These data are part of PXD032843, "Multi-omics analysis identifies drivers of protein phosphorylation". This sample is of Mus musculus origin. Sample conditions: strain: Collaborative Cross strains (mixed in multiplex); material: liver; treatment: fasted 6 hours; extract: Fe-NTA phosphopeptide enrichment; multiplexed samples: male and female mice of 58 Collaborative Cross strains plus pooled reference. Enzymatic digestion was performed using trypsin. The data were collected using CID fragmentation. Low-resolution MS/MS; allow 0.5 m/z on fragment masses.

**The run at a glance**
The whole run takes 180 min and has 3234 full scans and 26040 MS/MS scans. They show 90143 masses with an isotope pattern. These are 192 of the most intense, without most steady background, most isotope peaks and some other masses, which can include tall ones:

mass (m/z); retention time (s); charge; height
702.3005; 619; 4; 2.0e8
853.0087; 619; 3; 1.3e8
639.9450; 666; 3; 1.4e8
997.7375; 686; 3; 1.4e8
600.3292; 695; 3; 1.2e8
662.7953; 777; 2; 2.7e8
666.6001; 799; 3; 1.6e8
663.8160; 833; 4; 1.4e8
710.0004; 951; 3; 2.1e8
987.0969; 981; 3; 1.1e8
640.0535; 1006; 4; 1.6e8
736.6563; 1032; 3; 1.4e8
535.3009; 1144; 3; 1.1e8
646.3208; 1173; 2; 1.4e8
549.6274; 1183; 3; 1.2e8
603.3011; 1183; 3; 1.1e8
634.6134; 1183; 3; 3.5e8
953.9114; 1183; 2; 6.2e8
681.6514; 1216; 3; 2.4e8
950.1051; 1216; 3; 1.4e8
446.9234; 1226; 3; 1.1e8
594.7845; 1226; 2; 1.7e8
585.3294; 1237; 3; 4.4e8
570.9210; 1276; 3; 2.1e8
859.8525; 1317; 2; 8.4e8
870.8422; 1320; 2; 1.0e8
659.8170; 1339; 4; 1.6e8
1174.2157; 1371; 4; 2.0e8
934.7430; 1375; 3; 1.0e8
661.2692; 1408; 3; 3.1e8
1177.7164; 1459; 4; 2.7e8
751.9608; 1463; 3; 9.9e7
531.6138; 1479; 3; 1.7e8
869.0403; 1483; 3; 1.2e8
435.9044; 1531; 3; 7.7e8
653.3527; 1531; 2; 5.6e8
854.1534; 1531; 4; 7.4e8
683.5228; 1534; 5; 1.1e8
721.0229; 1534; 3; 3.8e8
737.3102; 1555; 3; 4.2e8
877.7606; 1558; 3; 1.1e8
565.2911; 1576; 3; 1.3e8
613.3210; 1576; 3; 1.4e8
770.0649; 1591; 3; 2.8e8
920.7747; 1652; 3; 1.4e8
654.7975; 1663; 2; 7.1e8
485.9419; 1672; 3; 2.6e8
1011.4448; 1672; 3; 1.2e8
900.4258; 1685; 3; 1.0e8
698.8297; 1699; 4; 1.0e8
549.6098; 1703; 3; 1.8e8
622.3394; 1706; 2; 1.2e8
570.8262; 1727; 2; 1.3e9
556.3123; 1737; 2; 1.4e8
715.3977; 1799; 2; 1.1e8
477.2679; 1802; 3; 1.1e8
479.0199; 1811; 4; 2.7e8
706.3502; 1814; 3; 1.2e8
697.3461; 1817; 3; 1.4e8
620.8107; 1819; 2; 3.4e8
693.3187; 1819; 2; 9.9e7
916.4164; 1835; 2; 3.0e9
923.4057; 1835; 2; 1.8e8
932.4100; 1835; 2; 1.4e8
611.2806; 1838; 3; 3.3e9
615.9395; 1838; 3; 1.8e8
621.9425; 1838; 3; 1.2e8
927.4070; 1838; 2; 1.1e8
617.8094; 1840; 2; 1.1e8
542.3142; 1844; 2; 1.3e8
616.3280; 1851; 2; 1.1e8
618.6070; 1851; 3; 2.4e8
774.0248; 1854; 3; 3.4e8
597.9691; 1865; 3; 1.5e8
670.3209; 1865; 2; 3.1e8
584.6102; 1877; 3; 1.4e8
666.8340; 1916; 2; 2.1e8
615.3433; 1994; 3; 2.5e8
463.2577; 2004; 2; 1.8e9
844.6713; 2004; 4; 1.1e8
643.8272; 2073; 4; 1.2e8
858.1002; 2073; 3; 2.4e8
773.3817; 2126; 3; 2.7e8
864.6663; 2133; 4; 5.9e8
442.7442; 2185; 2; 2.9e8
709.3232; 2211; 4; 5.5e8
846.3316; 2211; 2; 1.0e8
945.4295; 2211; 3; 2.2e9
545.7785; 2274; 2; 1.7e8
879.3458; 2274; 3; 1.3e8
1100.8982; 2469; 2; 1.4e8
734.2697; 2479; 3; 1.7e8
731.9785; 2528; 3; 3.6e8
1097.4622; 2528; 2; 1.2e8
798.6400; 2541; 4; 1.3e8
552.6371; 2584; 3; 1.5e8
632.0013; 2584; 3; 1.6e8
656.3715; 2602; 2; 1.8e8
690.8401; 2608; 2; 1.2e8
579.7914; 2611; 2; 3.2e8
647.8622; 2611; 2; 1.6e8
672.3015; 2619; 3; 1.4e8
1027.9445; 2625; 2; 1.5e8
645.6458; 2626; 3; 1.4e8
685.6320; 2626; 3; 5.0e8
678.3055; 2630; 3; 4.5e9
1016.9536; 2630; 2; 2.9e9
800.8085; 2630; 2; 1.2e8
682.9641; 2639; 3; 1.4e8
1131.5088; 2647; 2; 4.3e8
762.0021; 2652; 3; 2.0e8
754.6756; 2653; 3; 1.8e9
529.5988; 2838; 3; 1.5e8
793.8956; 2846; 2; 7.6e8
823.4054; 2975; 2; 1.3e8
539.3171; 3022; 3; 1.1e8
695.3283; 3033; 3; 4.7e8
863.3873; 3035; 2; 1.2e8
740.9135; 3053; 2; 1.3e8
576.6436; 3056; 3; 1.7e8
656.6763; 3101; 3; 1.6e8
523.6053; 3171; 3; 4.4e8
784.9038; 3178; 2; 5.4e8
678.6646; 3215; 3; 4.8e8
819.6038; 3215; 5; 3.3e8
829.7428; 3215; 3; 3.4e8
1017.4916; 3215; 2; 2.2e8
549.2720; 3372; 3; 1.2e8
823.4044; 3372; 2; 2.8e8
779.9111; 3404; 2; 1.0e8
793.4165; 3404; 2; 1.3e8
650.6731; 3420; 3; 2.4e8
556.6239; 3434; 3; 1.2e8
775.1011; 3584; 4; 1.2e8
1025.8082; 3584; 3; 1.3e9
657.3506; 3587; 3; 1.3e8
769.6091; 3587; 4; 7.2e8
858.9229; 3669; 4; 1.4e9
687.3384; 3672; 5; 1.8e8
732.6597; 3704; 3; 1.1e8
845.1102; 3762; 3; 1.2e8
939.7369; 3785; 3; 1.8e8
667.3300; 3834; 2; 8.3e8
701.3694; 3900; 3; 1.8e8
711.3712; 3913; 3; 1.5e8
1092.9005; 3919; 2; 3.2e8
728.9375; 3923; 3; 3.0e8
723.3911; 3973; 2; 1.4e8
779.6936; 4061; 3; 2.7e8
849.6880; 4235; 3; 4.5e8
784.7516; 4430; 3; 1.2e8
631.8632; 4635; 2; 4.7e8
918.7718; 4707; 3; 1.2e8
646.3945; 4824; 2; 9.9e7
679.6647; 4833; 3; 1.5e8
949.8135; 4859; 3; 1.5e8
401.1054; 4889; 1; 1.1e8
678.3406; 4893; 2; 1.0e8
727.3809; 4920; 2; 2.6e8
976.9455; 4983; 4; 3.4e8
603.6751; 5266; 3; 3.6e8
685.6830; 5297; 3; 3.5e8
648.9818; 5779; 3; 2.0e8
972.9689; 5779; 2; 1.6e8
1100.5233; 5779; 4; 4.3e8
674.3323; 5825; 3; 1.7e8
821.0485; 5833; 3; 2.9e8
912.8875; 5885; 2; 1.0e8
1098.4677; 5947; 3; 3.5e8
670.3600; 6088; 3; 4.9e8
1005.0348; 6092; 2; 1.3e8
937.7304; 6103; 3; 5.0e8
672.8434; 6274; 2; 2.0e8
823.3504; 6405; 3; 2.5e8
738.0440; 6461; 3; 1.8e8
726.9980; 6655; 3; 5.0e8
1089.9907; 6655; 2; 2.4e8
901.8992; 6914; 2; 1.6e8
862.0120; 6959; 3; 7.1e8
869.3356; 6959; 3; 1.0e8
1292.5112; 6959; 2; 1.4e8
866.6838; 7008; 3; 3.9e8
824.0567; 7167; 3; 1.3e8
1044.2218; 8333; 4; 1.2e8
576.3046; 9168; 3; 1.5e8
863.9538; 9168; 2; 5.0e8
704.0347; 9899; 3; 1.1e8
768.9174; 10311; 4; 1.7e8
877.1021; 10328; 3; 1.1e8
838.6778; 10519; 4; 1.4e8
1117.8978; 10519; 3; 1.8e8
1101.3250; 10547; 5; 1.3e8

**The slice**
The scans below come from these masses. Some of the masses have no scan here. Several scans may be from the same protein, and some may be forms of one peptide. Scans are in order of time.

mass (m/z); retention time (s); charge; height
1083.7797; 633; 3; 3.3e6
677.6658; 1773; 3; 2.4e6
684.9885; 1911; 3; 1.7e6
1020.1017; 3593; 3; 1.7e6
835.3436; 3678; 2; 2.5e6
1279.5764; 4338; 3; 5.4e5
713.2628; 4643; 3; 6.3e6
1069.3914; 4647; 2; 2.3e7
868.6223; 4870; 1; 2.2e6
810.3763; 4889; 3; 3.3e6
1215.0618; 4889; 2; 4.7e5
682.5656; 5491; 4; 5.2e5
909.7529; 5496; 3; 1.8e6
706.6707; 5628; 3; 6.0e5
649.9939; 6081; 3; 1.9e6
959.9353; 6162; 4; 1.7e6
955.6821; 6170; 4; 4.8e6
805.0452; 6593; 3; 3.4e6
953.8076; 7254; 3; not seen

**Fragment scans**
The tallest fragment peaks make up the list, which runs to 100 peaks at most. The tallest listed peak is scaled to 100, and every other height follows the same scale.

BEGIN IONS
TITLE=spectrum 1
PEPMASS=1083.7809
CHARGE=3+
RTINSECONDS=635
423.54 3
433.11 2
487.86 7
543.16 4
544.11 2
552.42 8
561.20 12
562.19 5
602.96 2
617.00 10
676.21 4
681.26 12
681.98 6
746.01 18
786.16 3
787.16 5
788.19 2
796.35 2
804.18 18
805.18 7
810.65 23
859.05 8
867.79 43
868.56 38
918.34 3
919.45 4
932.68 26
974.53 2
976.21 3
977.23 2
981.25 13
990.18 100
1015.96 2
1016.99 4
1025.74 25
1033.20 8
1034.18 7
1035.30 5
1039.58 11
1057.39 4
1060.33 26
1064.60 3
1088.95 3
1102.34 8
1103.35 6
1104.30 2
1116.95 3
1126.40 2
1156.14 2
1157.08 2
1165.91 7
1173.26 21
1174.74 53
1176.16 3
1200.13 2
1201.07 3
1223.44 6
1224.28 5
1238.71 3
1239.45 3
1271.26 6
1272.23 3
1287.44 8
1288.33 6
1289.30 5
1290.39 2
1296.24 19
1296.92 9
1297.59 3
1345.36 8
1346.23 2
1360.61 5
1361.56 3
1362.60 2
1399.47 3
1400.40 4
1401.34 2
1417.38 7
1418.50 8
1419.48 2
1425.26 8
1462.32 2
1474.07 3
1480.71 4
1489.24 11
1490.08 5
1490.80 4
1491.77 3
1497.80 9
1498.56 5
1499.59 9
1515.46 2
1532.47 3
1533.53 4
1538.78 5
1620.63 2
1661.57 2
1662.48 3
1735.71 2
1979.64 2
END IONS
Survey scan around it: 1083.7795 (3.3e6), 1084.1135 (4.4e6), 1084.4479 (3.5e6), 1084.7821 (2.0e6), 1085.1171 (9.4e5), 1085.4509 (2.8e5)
What each peak is: 433.11 [y3], 561.20 [y4], 676.21 [y5], 804.18 [y6], 919.45 [y7], 976.21 [y8], 1033.20 [y9], 1271.26 [y11], 1515.46 [y13], 974.53 [b4], 617.00 [b6^2], 681.26 [b7^2], 1490.80 [b8], 746.01 [b8^2], 810.65 [b9^2], 867.79 [b10^2], 932.68 [b11^2], 990.18 [b12^2], 1025.74 [b13^2], 1165.91 [b16^2], 1223.44 [b17^2], 1287.44 [b18^2], 1345.36 [b19^2], 543.16 [y4-H2O], 786.16 [y6-H2O], 787.16 [y6-NH3], 1102.34 [y10-H3PO4], 1173.26 [y11-H3PO4], 1417.38 [y13-H3PO4], 1532.47 [y14-H3PO4], 1661.57 [y15-H3PO4], 1060.33 [b14-H3PO4^2], 1116.95 [b16-H3PO4^2], 1174.74 [b17-H3PO4^2], 1238.71 [b18-H3PO4^2], 1296.24 [b19-H3PO4^2], 1489.24 [b22-H3PO4^2], 981.25 [b12-NH3^2 or b12-H2O^2], 562.19 [y4 13C], 788.19 [y6-NH3 13C], 805.18 [y6 13C], 977.23 [y8 13C], 1272.23 [y11 13C], 1418.50 [y13-H3PO4 13C], 1491.77 [b8 13C], 1662.48 [y15-H3PO4 13C]
Best match: [+229.1629]-EK[+229.1629]EEEEEEEDEDAS[+79.9663]GGDQDQEER [95%]
From: Double-strand-break repair protein rad21 homolog (Rad21, Q61550)

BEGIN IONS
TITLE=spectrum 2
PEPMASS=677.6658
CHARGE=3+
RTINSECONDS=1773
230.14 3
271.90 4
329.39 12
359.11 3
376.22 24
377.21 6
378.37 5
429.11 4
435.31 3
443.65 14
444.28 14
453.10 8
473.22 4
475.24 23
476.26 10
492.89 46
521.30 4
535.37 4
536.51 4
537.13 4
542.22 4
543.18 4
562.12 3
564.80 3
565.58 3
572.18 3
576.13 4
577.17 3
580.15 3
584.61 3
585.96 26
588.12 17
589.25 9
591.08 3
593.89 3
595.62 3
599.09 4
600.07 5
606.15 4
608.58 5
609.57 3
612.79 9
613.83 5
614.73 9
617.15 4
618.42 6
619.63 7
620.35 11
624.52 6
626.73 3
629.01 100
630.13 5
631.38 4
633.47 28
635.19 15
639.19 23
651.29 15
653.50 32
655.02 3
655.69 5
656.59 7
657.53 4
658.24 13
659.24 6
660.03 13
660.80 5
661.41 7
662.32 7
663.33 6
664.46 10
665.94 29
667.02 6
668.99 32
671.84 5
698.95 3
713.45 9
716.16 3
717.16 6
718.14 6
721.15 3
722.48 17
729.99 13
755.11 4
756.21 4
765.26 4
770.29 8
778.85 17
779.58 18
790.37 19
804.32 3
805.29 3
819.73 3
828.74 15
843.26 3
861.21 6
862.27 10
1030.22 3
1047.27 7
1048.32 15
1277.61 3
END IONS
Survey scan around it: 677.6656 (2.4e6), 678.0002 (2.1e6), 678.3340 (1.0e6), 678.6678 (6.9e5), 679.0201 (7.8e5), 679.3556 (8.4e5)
What each peak is: 376.22 [y1], 475.24 [y2], 588.12 [y3], 804.32 [y5], 639.19 [y11^2], 755.11 [b4], 492.89 [b7^2], 521.30 [b8^2], 585.96 [b9^2], 614.73 [b10^2], 658.24 [b11^2], 722.48 [b12^2], 778.85 [b13^2], 828.74 [b14^2], 542.22 [b3-H3PO4], 329.39 [b4-H3PO4^2], 443.65 [b7-H3PO4^2], 713.45 [b12-H2O^2], 729.99 [b13-H3PO4^2], 779.58 [b14-H3PO4^2], 377.21 [y1 13C], 476.26 [y2 13C]
Best match: [+229.1629]-RS[+79.9663]SDGGDGEGSELVK[+229.1629] [60%]; [+229.1629]-RSS[+79.9663]DGGDGEGSELVK[+229.1629] [35%]
Same sequence; the site is what is uncertain.
From: Serine/threonine-protein kinase Nek4 (Nek4, Q9Z1J2)

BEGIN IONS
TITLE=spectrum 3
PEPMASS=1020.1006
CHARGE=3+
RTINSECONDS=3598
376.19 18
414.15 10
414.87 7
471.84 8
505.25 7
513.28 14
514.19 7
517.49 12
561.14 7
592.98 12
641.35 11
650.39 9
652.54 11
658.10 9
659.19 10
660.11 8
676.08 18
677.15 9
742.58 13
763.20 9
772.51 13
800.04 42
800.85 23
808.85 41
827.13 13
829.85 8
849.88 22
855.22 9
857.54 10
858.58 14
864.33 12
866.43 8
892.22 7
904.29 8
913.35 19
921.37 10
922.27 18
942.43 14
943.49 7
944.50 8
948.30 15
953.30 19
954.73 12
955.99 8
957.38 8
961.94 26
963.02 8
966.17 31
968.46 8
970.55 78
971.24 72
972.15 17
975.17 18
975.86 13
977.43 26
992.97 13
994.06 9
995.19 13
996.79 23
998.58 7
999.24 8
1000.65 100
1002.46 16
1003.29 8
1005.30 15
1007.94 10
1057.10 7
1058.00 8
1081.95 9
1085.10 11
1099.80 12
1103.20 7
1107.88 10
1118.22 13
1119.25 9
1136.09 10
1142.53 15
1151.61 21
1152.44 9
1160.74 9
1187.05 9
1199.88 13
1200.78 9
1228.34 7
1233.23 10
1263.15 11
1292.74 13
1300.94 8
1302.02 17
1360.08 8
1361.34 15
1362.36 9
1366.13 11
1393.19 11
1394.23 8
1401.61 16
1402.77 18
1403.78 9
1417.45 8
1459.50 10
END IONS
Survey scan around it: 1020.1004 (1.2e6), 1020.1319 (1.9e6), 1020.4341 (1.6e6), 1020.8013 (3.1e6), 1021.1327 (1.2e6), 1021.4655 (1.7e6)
What each peak is: 376.19 [y1], 513.28 [y2], 641.35 [y3], 942.43 [y6], 471.84 [y6^2], 772.51 [y11^2], 829.85 [y12^2], 913.35 [y13^2], 970.55 [y14^2], 1002.46 [b14^2], 1160.74 [b18-H3PO4^2], 943.49 [y6 13C]
Best match: [+229.1629]-LQNC[+57.0215]EDEDS[+79.9663]DEDDELDSVQHK[+229.1629] [99%]
From: Striatin-4 (Strn4, P58404)

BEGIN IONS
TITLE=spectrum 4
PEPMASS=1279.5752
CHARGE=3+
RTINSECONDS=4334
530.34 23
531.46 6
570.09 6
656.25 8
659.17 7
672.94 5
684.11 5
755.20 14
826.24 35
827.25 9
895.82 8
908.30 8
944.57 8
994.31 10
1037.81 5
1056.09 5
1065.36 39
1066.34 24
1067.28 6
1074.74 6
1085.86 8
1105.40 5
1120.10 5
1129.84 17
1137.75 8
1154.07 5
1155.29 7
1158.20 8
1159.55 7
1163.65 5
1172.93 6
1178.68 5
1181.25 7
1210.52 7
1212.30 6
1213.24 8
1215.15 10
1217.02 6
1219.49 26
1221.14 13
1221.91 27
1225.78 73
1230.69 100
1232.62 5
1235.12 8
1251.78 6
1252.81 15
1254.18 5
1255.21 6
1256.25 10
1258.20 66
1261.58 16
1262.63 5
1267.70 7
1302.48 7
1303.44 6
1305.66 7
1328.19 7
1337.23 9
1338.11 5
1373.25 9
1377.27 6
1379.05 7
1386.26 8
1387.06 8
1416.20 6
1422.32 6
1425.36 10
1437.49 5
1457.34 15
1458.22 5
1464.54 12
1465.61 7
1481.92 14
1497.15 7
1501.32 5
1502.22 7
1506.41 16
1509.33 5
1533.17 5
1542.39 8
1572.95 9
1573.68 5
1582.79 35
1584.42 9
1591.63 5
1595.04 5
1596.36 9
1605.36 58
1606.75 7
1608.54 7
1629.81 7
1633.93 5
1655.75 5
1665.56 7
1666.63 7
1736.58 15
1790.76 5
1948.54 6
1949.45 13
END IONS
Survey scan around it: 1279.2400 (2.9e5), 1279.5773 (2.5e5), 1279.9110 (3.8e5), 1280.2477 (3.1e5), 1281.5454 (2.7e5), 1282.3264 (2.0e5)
What each peak is: 530.34 [y3], 1085.86 [y17^2], 1158.20 [y19^2], 1221.91 [y21^2], 1457.34 [y26^2], 1605.36 [y30^2], 570.09 [b4], 684.11 [b6], 755.20 [b7], 826.24 [b8], 994.31 [b10], 1065.36 [b11], 1464.54 [b15], 1608.54 [b17], 1665.56 [b18], 656.25 [y5-H3PO4], 1172.93 [y21-H3PO4^2], 1337.23 [y23^2 or y24-H3PO4^2], 531.46 [y3 13C], 827.25 [b8 13C], 1066.34 [b11 13C], 1465.61 [b15 13C], 1666.63 [b18 13C]
Best match: [+229.1629]-GGPEGGAAPAAPC[+57.0215]AAGSGPADTEM[+15.9949]EEVFDHGS[+79.9663]PGK[+229.1629] picked at isotope +1 [95%]
From: SWI/SNF-related matrix-associated actin-dependent regulator of chromatin subfamily A member 5 (Smarca5, Q91ZW3)

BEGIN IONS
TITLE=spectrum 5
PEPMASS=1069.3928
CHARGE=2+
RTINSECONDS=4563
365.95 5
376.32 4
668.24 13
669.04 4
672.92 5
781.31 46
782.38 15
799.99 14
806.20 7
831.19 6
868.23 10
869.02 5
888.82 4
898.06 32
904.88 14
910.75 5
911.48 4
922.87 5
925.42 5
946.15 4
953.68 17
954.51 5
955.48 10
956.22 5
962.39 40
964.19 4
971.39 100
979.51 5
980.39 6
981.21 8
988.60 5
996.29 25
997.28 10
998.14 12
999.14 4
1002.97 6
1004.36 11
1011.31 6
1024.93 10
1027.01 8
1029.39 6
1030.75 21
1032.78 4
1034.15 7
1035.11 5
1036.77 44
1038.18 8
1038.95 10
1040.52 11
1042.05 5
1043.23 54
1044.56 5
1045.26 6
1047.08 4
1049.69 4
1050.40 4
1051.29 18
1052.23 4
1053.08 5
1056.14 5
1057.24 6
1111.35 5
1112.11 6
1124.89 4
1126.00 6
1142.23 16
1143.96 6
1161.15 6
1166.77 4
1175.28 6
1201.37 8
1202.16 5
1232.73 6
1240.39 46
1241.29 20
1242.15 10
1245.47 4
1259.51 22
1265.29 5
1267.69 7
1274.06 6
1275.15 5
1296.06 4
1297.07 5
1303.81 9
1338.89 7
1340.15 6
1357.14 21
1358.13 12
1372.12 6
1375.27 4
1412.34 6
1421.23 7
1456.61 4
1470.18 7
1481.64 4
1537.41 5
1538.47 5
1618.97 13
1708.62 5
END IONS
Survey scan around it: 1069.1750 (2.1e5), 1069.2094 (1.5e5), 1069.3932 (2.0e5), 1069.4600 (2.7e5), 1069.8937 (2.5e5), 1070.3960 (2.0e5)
What each peak is: 898.06 [y7], 1027.01 [y8], 1142.23 [y9], 1357.14 [y11], 1470.18 [y12], 668.24 [b3], 781.31 [b4], 868.23 [b5], 996.29 [b6], 1111.35 [b7], 1240.39 [b8], 1708.62 [b12], 799.99 [y7-H3PO4], 1340.15 [y11-NH3], 979.51 [b6-NH3], 1481.64 [b11-H3PO4], 782.38 [b4 13C], 997.28 [b6 13C], 1241.29 [b8 13C], 1358.13 [y11 13C]
Best match: [+229.1629]-YFQISQDEDGS[+79.9663]ES[+79.9663]ED [99%]
From: Ribosomal protein eL22-like 1 (Rpl22l1, Q9D7S7)

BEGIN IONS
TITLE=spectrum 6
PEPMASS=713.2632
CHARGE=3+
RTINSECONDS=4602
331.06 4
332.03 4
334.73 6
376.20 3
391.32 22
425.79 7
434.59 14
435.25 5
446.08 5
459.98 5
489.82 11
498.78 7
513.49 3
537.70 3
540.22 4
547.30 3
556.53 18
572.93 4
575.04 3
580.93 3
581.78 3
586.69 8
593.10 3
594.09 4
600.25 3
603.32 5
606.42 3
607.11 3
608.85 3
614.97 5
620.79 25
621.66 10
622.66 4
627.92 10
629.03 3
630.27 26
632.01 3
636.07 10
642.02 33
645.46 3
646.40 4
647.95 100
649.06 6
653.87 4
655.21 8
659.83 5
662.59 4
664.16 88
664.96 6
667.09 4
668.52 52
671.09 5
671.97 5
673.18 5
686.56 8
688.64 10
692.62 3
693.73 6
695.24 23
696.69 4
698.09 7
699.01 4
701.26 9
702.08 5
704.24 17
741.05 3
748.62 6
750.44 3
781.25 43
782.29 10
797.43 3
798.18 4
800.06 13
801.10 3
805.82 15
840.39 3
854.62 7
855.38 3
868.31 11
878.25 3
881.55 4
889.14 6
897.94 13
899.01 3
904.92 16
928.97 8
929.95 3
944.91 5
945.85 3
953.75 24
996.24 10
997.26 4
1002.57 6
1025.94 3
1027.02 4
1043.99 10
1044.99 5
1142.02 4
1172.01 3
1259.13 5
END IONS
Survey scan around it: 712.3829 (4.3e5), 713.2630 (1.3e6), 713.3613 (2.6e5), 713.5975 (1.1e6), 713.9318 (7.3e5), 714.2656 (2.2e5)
The same neutral mass as scan 5, at another charge. The peaks in common include that scan's b4, b5, b6, y7, y8 and y9.
What each peak is: 897.94 [y7], 1027.02 [y8], 1142.02 [y9], 540.22 [b2], 781.25 [b4], 391.32 [b4^2], 868.31 [b5], 434.59 [b5^2], 996.24 [b6], 556.53 [b7^2], 620.79 [b8^2], 332.03 [y3-H3PO4], 627.92 [y5-H3PO4], 800.06 [y7-H3PO4], 1043.99 [y9-H3PO4], 805.82 [b12-H3PO4^2], 953.75 [b14-H3PO4^2], 629.03 [y5-H3PO4 13C], 782.29 [b4 13C], 801.10 [y7-H3PO4 13C], 899.01 [y7 13C], 997.26 [b6 13C], 1044.99 [y9-H3PO4 13C]
Best match: [+229.1629]-YFQISQDEDGS[+79.9663]ES[+79.9663]ED [98%]
From: Ribosomal protein eL22-like 1 (Rpl22l1, Q9D7S7)

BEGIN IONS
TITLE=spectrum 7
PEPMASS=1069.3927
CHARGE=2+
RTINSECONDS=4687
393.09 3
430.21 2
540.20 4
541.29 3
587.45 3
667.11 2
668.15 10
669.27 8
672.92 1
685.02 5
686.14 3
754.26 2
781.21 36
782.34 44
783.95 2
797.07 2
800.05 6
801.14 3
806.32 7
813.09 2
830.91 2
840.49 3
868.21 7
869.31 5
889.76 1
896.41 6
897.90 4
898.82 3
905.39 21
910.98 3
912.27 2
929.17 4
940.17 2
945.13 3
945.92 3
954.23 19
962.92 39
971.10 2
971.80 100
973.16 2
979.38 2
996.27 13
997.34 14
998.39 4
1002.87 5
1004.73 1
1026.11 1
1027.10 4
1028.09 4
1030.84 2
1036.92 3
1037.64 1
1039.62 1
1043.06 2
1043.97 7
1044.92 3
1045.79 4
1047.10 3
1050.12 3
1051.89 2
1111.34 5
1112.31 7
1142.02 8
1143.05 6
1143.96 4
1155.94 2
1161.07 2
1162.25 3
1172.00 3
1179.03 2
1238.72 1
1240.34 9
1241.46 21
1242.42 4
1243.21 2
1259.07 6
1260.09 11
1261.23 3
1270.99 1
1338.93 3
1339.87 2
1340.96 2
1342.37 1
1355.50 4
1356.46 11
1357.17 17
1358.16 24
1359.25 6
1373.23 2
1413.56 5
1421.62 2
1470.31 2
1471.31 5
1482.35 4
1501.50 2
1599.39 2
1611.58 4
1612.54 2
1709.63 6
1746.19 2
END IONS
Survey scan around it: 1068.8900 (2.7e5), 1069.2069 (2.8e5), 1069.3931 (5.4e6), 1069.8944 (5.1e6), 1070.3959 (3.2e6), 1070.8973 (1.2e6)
The same precursor as scan 5, but 2 min later. Shared peaks include that scan's b6, b7, b8, y7, y8, y9, y11 and y12.
What each peak is: 897.90 [y7], 1027.10 [y8], 1142.02 [y9], 1357.17 [y11], 1470.31 [y12], 393.09 [b1], 540.20 [b2], 668.15 [b3], 781.21 [b4], 868.21 [b5], 996.27 [b6], 1111.34 [b7], 1240.34 [b8], 1355.50 [b9], 685.02 [y6-H3PO4], 800.05 [y7-H3PO4], 929.17 [y8-H3PO4], 1043.97 [y9-H3PO4], 1172.00 [y10-H3PO4], 1259.07 [y11-H3PO4], 686.14 [y6-H3PO4 13C], 801.14 [y7-H3PO4 13C], 1044.92 [y9-H3PO4 13C], 1143.05 [y9 13C]
Best match: [+229.1629]-YFQISQDEDGS[+79.9663]ES[+79.9663]ED [99%]
From: Ribosomal protein eL22-like 1 (Rpl22l1, Q9D7S7)

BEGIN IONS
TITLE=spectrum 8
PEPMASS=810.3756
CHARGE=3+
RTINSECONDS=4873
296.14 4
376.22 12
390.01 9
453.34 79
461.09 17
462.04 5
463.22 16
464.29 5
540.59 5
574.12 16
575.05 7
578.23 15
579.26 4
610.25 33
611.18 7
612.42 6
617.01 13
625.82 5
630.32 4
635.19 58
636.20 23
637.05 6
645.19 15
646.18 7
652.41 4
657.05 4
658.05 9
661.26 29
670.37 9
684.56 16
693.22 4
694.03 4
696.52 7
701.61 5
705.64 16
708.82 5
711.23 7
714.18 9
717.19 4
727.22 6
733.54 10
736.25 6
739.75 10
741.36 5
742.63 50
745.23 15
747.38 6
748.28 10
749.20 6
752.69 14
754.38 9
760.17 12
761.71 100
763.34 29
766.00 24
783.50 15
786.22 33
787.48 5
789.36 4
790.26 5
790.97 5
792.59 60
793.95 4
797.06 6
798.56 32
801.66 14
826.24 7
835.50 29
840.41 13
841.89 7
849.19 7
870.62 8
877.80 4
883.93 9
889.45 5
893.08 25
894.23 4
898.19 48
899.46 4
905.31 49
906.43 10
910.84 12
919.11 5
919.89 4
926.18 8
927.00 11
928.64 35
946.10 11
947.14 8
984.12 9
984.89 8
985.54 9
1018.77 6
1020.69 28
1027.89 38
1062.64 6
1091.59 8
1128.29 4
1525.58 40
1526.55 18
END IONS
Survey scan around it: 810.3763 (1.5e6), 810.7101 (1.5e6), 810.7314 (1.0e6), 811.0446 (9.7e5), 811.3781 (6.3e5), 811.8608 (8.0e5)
What each peak is: 376.22 [y1], 463.22 [y2], 578.23 [y3], 635.19 [y4], 748.28 [y5], 742.63 [y11^2], 835.50 [y13^2], 893.08 [y14^2], 928.64 [y15^2], 1020.69 [y17^2], 390.01 [b3], 461.09 [b4], 574.12 [b5], 645.19 [b6], 760.17 [b7], 946.10 [b9], 658.05 [b12^2], 898.19 [b16^2], 926.18 [b17^2], 984.12 [b18^2], 1027.89 [b19^2], 786.22 [y13-H3PO4^2], 883.93 [y14-H2O^2], 792.59 [b15-H3PO4^2], 849.19 [b16-H3PO4^2], 462.04 [b4 13C], 464.29 [y2 13C], 575.05 [b5 13C], 579.26 [y3 13C], 636.20 [y4 13C], 646.18 [b6 13C], 749.20 [y5 13C], 947.14 [b9 13C]
Best match: [+42.0106]-M[+15.9949]EAALADGEPDRS[+79.9663]SLLGDSK[+229.1629] [50%]; [+42.0106]-M[+15.9949]EAALADGEPDRSS[+79.9663]LLGDSK[+229.1629] [50%]
Same sequence; the site is what is uncertain.
From: Oxysterol-binding protein-related protein 8 (Osbpl8, B9EJ86)

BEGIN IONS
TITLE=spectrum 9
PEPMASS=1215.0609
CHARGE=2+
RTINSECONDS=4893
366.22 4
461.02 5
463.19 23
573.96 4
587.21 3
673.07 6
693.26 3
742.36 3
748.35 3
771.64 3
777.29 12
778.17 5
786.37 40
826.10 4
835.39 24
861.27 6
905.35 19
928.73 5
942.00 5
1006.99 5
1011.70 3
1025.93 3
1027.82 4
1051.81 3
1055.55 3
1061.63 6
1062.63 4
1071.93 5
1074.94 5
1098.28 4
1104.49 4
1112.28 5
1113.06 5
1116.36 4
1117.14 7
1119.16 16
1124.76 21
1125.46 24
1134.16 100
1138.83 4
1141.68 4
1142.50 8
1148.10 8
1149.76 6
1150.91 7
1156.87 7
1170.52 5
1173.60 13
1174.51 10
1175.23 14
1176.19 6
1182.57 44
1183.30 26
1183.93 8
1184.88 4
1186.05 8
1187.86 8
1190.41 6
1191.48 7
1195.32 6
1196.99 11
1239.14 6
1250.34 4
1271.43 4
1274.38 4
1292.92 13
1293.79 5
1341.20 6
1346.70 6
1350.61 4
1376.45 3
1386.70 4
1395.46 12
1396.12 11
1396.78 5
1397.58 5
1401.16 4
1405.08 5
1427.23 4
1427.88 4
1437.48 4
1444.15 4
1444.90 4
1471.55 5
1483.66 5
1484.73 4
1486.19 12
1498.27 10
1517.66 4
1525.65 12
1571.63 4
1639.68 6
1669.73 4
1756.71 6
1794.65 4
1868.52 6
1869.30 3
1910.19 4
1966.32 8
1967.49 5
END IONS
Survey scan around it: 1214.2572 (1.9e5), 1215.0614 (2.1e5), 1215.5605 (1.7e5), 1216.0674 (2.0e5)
What each peak is: 463.19 [y2], 748.35 [y5], 1386.70 [y10], 1483.66 [y11], 1669.73 [y13], 835.39 [y13^2], 461.02 [b4], 1794.65 [b16], 1173.60 [y9-H3PO4], 786.37 [y13-H3PO4^2], 1174.51 [y9-H3PO4 13C], 1484.73 [y11 13C]
Best match: [+42.0106]-M[+15.9949]EAALADGEPDRSS[+79.9663]LLGDSK[+229.1629] [60%]; [+42.0106]-M[+15.9949]EAALADGEPDRS[+79.9663]SLLGDSK[+229.1629] [35%]
Same sequence; the site is what is uncertain.
From: Oxysterol-binding protein-related protein 8 (Osbpl8, B9EJ86)

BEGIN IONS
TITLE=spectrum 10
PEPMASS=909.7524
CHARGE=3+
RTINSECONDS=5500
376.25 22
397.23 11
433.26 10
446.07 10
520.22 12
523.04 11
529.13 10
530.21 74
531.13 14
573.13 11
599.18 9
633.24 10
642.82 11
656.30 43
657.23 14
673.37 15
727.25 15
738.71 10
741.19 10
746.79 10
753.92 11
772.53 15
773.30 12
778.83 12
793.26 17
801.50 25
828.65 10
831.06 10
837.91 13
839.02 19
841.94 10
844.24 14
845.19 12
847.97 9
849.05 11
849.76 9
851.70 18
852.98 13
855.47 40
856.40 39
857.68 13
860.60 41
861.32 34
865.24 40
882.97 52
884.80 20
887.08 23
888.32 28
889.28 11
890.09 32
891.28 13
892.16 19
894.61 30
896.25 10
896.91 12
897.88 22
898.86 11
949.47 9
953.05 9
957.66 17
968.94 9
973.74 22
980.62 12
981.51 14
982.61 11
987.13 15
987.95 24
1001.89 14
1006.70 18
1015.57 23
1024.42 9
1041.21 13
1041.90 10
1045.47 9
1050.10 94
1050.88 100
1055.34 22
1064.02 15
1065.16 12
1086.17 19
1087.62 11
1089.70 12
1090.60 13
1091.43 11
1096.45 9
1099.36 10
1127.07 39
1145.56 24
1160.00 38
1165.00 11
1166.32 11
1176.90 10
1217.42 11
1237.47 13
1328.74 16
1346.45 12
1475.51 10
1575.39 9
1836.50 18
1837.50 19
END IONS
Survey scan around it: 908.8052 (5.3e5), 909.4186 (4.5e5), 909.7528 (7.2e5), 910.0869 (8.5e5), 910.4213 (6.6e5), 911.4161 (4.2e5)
What each peak is: 376.25 [y1], 433.26 [y2], 530.21 [y3], 573.13 [b5], 741.19 [b7], 1217.42 [b11], 1346.45 [b12], 1475.51 [b13], 861.32 [b15^2], 656.30 [y5-H3PO4], 772.53 [y12-H3PO4^2], 980.62 [y16-H3PO4^2], 1050.88 [b19-H3PO4^2], 1090.60 [b19-H2O^2], 1099.36 [b19^2 or b20-H3PO4^2], 531.13 [y3 13C], 657.23 [y5-H3PO4 13C]
Best match: [+229.1629]-AAGSGPADTEMEEVFDHGS[+79.9663]PGK[+229.1629] [99%]
From: SWI/SNF-related matrix-associated actin-dependent regulator of chromatin subfamily A member 5 (Smarca5, Q91ZW3)

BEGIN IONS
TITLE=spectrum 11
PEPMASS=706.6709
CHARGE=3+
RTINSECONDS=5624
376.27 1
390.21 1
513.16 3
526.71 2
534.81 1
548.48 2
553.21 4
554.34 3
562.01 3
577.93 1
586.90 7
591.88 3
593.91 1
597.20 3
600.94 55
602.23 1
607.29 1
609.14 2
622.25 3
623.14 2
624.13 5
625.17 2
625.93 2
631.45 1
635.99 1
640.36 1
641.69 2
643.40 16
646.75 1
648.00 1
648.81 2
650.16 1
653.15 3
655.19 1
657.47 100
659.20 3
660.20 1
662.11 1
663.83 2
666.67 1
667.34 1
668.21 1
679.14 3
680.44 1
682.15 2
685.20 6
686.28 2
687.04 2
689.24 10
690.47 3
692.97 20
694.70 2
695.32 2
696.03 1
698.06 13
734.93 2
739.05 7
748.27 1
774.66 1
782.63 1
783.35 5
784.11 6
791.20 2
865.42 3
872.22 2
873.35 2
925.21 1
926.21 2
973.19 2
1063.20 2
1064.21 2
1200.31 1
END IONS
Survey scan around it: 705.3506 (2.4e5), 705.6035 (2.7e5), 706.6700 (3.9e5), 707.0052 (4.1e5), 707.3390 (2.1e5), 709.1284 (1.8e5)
What each peak is: 553.21 [y4], 624.13 [y5], 562.01 [b8^2], 597.20 [b9^2], 698.06 [b11^2], 685.20 [b5-H3PO4], 548.48 [b9-H3PO4^2], 689.24 [b11-H2O^2], 625.17 [y5 13C], 686.28 [b5-H3PO4 13C]
Best match: [+229.1629]-EGSS[+79.9663]IPELADSVAYQSR [45%]; [+229.1629]-EGS[+79.9663]SIPELADSVAYQSR [40%]; anything else [15%]
Same sequence; the site is what is uncertain.
From: A-kinase anchor protein 9 (Akap9, Q70FJ1)

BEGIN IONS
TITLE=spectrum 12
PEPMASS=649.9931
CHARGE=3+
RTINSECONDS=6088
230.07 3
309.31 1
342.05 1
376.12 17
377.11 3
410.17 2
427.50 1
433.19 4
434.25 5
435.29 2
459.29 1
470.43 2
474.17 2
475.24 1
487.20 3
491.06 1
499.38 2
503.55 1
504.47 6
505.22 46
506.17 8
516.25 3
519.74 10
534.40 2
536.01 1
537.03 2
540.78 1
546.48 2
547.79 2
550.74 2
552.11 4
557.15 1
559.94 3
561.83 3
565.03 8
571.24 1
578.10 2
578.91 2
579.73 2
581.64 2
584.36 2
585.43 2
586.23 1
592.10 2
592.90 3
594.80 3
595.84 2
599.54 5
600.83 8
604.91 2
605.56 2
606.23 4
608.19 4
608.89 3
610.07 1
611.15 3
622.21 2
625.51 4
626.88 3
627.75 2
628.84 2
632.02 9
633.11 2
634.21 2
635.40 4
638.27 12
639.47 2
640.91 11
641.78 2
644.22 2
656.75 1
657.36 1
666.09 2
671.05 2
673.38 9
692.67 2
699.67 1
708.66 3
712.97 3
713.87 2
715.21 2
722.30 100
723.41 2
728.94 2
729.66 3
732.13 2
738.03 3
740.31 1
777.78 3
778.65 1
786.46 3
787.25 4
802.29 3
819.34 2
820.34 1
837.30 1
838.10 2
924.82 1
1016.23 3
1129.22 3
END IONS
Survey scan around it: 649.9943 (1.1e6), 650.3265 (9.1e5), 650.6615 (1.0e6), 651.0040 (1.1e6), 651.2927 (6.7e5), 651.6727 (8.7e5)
What each peak is: 376.12 [y1], 505.22 [y2], 474.17 [b2], 640.91 [b3], 1016.23 [b6], 565.03 [b7^2], 608.89 [b8^2], 722.30 [b10^2], 487.20 [y2-H2O], 516.25 [b7-H3PO4^2], 673.38 [b10-H3PO4^2], 377.11 [y1 13C], 506.17 [y2 13C], 641.78 [b3 13C]
Best match: [+229.1629]-MIS[+79.9663]QSC[+57.0215]LSNIEK[+229.1629] [50%]; [+229.1629]-MISQS[+79.9663]C[+57.0215]LSNIEK[+229.1629] [45%]
Same sequence; the site is what is uncertain.
From: Sulfotransferase 2A8 (Sult2a8, Q8BGL3)

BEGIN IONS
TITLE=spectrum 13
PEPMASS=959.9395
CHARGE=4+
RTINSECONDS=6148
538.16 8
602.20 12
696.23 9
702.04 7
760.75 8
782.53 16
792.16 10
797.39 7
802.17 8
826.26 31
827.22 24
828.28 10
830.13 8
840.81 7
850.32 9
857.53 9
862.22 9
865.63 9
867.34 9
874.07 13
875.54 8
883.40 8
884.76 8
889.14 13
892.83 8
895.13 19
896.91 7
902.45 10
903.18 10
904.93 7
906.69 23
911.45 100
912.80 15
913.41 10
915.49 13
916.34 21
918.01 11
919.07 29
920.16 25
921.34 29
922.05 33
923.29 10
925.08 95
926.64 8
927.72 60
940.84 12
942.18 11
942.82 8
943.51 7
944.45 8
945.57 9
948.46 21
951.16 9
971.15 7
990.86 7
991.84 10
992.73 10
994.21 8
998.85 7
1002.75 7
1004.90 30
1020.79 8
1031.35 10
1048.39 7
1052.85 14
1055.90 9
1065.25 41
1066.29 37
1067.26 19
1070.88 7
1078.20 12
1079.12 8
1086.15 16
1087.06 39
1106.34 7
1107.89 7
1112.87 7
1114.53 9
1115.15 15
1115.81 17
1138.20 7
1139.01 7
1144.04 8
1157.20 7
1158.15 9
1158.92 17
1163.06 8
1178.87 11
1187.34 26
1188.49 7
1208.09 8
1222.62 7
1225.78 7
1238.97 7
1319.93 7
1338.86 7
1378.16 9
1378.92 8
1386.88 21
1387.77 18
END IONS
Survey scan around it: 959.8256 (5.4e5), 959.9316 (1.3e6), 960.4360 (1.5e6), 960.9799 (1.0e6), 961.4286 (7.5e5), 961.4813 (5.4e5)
What each peak is: none made
Best match: none found

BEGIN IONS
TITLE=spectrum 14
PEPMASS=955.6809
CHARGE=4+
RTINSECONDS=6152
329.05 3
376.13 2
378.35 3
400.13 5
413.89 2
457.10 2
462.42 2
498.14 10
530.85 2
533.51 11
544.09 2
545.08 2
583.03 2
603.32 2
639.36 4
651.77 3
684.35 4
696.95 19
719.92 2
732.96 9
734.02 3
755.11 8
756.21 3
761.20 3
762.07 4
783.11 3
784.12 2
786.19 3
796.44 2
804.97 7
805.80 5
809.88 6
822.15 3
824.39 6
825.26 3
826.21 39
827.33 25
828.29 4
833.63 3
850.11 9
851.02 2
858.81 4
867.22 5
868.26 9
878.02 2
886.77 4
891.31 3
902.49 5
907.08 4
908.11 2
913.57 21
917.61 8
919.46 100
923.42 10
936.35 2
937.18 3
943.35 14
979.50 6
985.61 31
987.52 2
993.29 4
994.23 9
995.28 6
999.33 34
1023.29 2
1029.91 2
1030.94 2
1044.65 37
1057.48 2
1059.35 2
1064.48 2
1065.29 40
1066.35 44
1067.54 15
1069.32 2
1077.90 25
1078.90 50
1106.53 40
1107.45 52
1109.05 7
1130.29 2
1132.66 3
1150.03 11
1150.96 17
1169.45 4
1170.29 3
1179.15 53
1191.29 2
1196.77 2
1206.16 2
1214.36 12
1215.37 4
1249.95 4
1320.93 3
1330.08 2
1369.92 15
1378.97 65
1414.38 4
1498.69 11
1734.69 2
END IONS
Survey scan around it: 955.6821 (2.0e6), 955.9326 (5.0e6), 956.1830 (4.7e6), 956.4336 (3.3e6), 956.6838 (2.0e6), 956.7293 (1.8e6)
What each peak is: 376.13 [y1], 696.95 [y4], 891.31 [y6], 1077.90 [y17^2], 1106.53 [y18^2], 1150.03 [y19^2], 1214.36 [y21^2], 684.35 [b6], 755.11 [b7], 826.21 [b8], 923.42 [b9], 994.23 [b10], 732.96 [b15^2], 917.61 [b20^2], 1065.29 [b11 or y30^3], 756.21 [b7 13C], 827.33 [b8 13C], 995.28 [b10 13C]
Best match: [+229.1629]-GGPEGGAAPAAPC[+57.0215]AAGSGPADTEMEEVFDHGS[+79.9663]PGK[+229.1629] [98%]
From: SWI/SNF-related matrix-associated actin-dependent regulator of chromatin subfamily A member 5 (Smarca5, Q91ZW3)

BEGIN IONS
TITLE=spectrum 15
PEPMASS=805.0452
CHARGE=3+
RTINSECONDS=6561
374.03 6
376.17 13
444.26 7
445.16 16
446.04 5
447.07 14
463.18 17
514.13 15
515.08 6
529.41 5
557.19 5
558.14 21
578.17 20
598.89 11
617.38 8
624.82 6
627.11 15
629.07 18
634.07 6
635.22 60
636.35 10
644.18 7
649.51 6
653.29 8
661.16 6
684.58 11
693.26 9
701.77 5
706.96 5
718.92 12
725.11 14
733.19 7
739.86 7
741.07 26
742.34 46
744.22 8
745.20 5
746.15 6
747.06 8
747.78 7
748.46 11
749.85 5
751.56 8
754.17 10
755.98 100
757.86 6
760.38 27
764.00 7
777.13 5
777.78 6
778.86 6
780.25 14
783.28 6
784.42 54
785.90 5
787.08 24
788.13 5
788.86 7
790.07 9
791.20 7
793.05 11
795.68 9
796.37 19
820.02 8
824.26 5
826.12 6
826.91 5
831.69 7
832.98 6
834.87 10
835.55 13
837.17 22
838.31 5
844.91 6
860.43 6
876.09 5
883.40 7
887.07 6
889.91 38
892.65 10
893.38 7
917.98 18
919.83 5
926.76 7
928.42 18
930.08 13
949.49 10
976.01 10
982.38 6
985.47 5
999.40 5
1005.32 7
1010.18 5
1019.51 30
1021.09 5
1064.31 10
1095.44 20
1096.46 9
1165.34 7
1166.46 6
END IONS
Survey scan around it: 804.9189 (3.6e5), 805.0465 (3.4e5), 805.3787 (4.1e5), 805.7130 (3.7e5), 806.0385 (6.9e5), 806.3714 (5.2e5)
What each peak is: 376.17 [y1], 463.18 [y2], 578.17 [y3], 635.22 [y4], 748.46 [y5], 742.34 [y11^2], 835.55 [y13^2], 928.42 [y15^2], 374.03 [b3], 558.14 [b5], 629.07 [b6], 744.22 [b7], 514.13 [b10^2], 889.91 [b16^2], 1019.51 [b19^2], 757.86 [y12-H3PO4^2], 784.42 [b15-H3PO4^2], 926.76 [b18-H3PO4^2], 445.16 [b4 or y2-H2O], 976.01 [b18^2 or y16-H2O^2], 636.35 [y4 13C]
Best match: [+42.0106]-MEAALADGEPDRS[+79.9663]SLLGDSK[+229.1629] [65%]; [+42.0106]-MEAALADGEPDRSS[+79.9663]LLGDSK[+229.1629] [35%]
Same sequence; the site is what is uncertain.
From: Oxysterol-binding protein-related protein 8 (Osbpl8, B9EJ86)

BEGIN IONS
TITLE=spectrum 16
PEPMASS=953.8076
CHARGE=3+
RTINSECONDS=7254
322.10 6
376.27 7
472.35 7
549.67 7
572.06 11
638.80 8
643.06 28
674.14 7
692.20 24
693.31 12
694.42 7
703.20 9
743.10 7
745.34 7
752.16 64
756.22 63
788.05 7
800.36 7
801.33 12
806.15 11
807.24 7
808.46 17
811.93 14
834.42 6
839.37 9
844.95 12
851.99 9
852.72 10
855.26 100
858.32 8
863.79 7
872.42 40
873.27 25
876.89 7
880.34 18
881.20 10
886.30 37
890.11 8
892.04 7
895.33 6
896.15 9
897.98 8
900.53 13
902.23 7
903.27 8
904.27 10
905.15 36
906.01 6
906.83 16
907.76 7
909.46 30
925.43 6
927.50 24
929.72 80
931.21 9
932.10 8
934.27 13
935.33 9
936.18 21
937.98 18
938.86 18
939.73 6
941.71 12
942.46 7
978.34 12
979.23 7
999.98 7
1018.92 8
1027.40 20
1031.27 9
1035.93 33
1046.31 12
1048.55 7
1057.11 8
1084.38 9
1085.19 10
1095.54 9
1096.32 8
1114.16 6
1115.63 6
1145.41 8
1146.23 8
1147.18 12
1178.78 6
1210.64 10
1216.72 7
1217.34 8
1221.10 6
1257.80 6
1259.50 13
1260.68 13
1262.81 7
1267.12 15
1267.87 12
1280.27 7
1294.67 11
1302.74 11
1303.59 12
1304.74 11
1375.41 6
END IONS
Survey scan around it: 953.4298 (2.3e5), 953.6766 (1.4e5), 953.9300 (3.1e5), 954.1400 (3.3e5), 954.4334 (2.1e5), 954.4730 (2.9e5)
What each peak is: 322.10 [y2], 692.20 [y6], 806.15 [y7], 1259.50 [y11], 472.35 [b2], 900.53 [b4], 1027.40 [b13^2], 674.14 [y6-H2O], 549.67 [b6-H3PO4^2], 808.46 [b10-H3PO4^2], 872.42 [b11-H3PO4^2], 978.34 [b13-H3PO4^2], 1035.93 [b14-H3PO4^2], 752.16 [y13^2 or b9-H3PO4^2], 1084.38 [b14^2 or b15-H3PO4^2], 693.31 [y6 13C], 807.24 [y7 13C], 1260.68 [y11 13C]
Best match: [+229.1629]-LEAK[+229.1629]ES[+79.9663]C[+57.0215]EDLQVLNPGSEFR [99%]
From: Serine/threonine-protein kinase Nek4 (Nek4, Q9Z1J2)

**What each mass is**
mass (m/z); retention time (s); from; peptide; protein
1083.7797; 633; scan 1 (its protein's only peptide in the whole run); [+229.1629]-EK[+229.1629]EEEEEEEDEDAS[+79.9663]GGDQDQEER; Rad21 (rests on one peptide)
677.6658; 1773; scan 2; [+229.1629]-RS[+79.9663]SDGGDGEGSELVK[+229.1629] (site uncertain); Nek4
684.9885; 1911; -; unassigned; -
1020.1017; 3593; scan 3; [+229.1629]-LQNC[+57.0215]EDEDS[+79.9663]DEDDELDSVQHK[+229.1629]; Strn4
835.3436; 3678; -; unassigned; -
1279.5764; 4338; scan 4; [+229.1629]-GGPEGGAAPAAPC[+57.0215]AAGSGPADTEM[+15.9949]EEVFDHGS[+79.9663]PGK[+229.1629] picked at isotope +1; Smarca5
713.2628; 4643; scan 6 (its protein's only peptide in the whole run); [+229.1629]-YFQISQDEDGS[+79.9663]ES[+79.9663]ED; Rpl22l1 (rests on one peptide)
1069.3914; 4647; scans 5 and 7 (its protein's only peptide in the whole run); [+229.1629]-YFQISQDEDGS[+79.9663]ES[+79.9663]ED; Rpl22l1 (rests on one peptide)
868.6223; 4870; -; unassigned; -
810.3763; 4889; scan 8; [+42.0106]-M[+15.9949]EAALADGEPDRS[+79.9663]SLLGDSK[+229.1629] (site uncertain); Osbpl8
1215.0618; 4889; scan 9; [+42.0106]-M[+15.9949]EAALADGEPDRSS[+79.9663]LLGDSK[+229.1629] (site uncertain); Osbpl8
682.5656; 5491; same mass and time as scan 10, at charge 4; [+229.1629]-AAGSGPADTEMEEVFDHGS[+79.9663]PGK[+229.1629]; Smarca5
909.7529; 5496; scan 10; [+229.1629]-AAGSGPADTEMEEVFDHGS[+79.9663]PGK[+229.1629]; Smarca5
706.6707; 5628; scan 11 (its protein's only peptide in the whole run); [+229.1629]-EGSS[+79.9663]IPELADSVAYQSR (site uncertain); Akap9 (rests on one peptide)
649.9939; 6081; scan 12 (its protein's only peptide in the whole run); [+229.1629]-MIS[+79.9663]QSC[+57.0215]LSNIEK[+229.1629] (site uncertain); Sult2a8 (rests on one peptide)
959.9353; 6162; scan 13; unassigned; -
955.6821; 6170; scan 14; [+229.1629]-GGPEGGAAPAAPC[+57.0215]AAGSGPADTEMEEVFDHGS[+79.9663]PGK[+229.1629]; Smarca5
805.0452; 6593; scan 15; [+42.0106]-MEAALADGEPDRS[+79.9663]SLLGDSK[+229.1629] (site uncertain); Osbpl8
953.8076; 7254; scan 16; [+229.1629]-LEAK[+229.1629]ES[+79.9663]C[+57.0215]EDLQVLNPGSEFR; Nek4

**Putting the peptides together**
- Scans 2 and 16: 2 peptides of Serine/threonine-protein kinase Nek4 (Nek4, Q9Z1J2). These scans cover residues 428-442 and 670-689 of its 792 residues.
- Scans 4, 10 and 14: 2 peptides of SWI/SNF-related matrix-associated actin-dependent regulator of chromatin subfamily A member 5 (Smarca5, Q91ZW3). These scans cover residues 34-68 of its 1051 residues.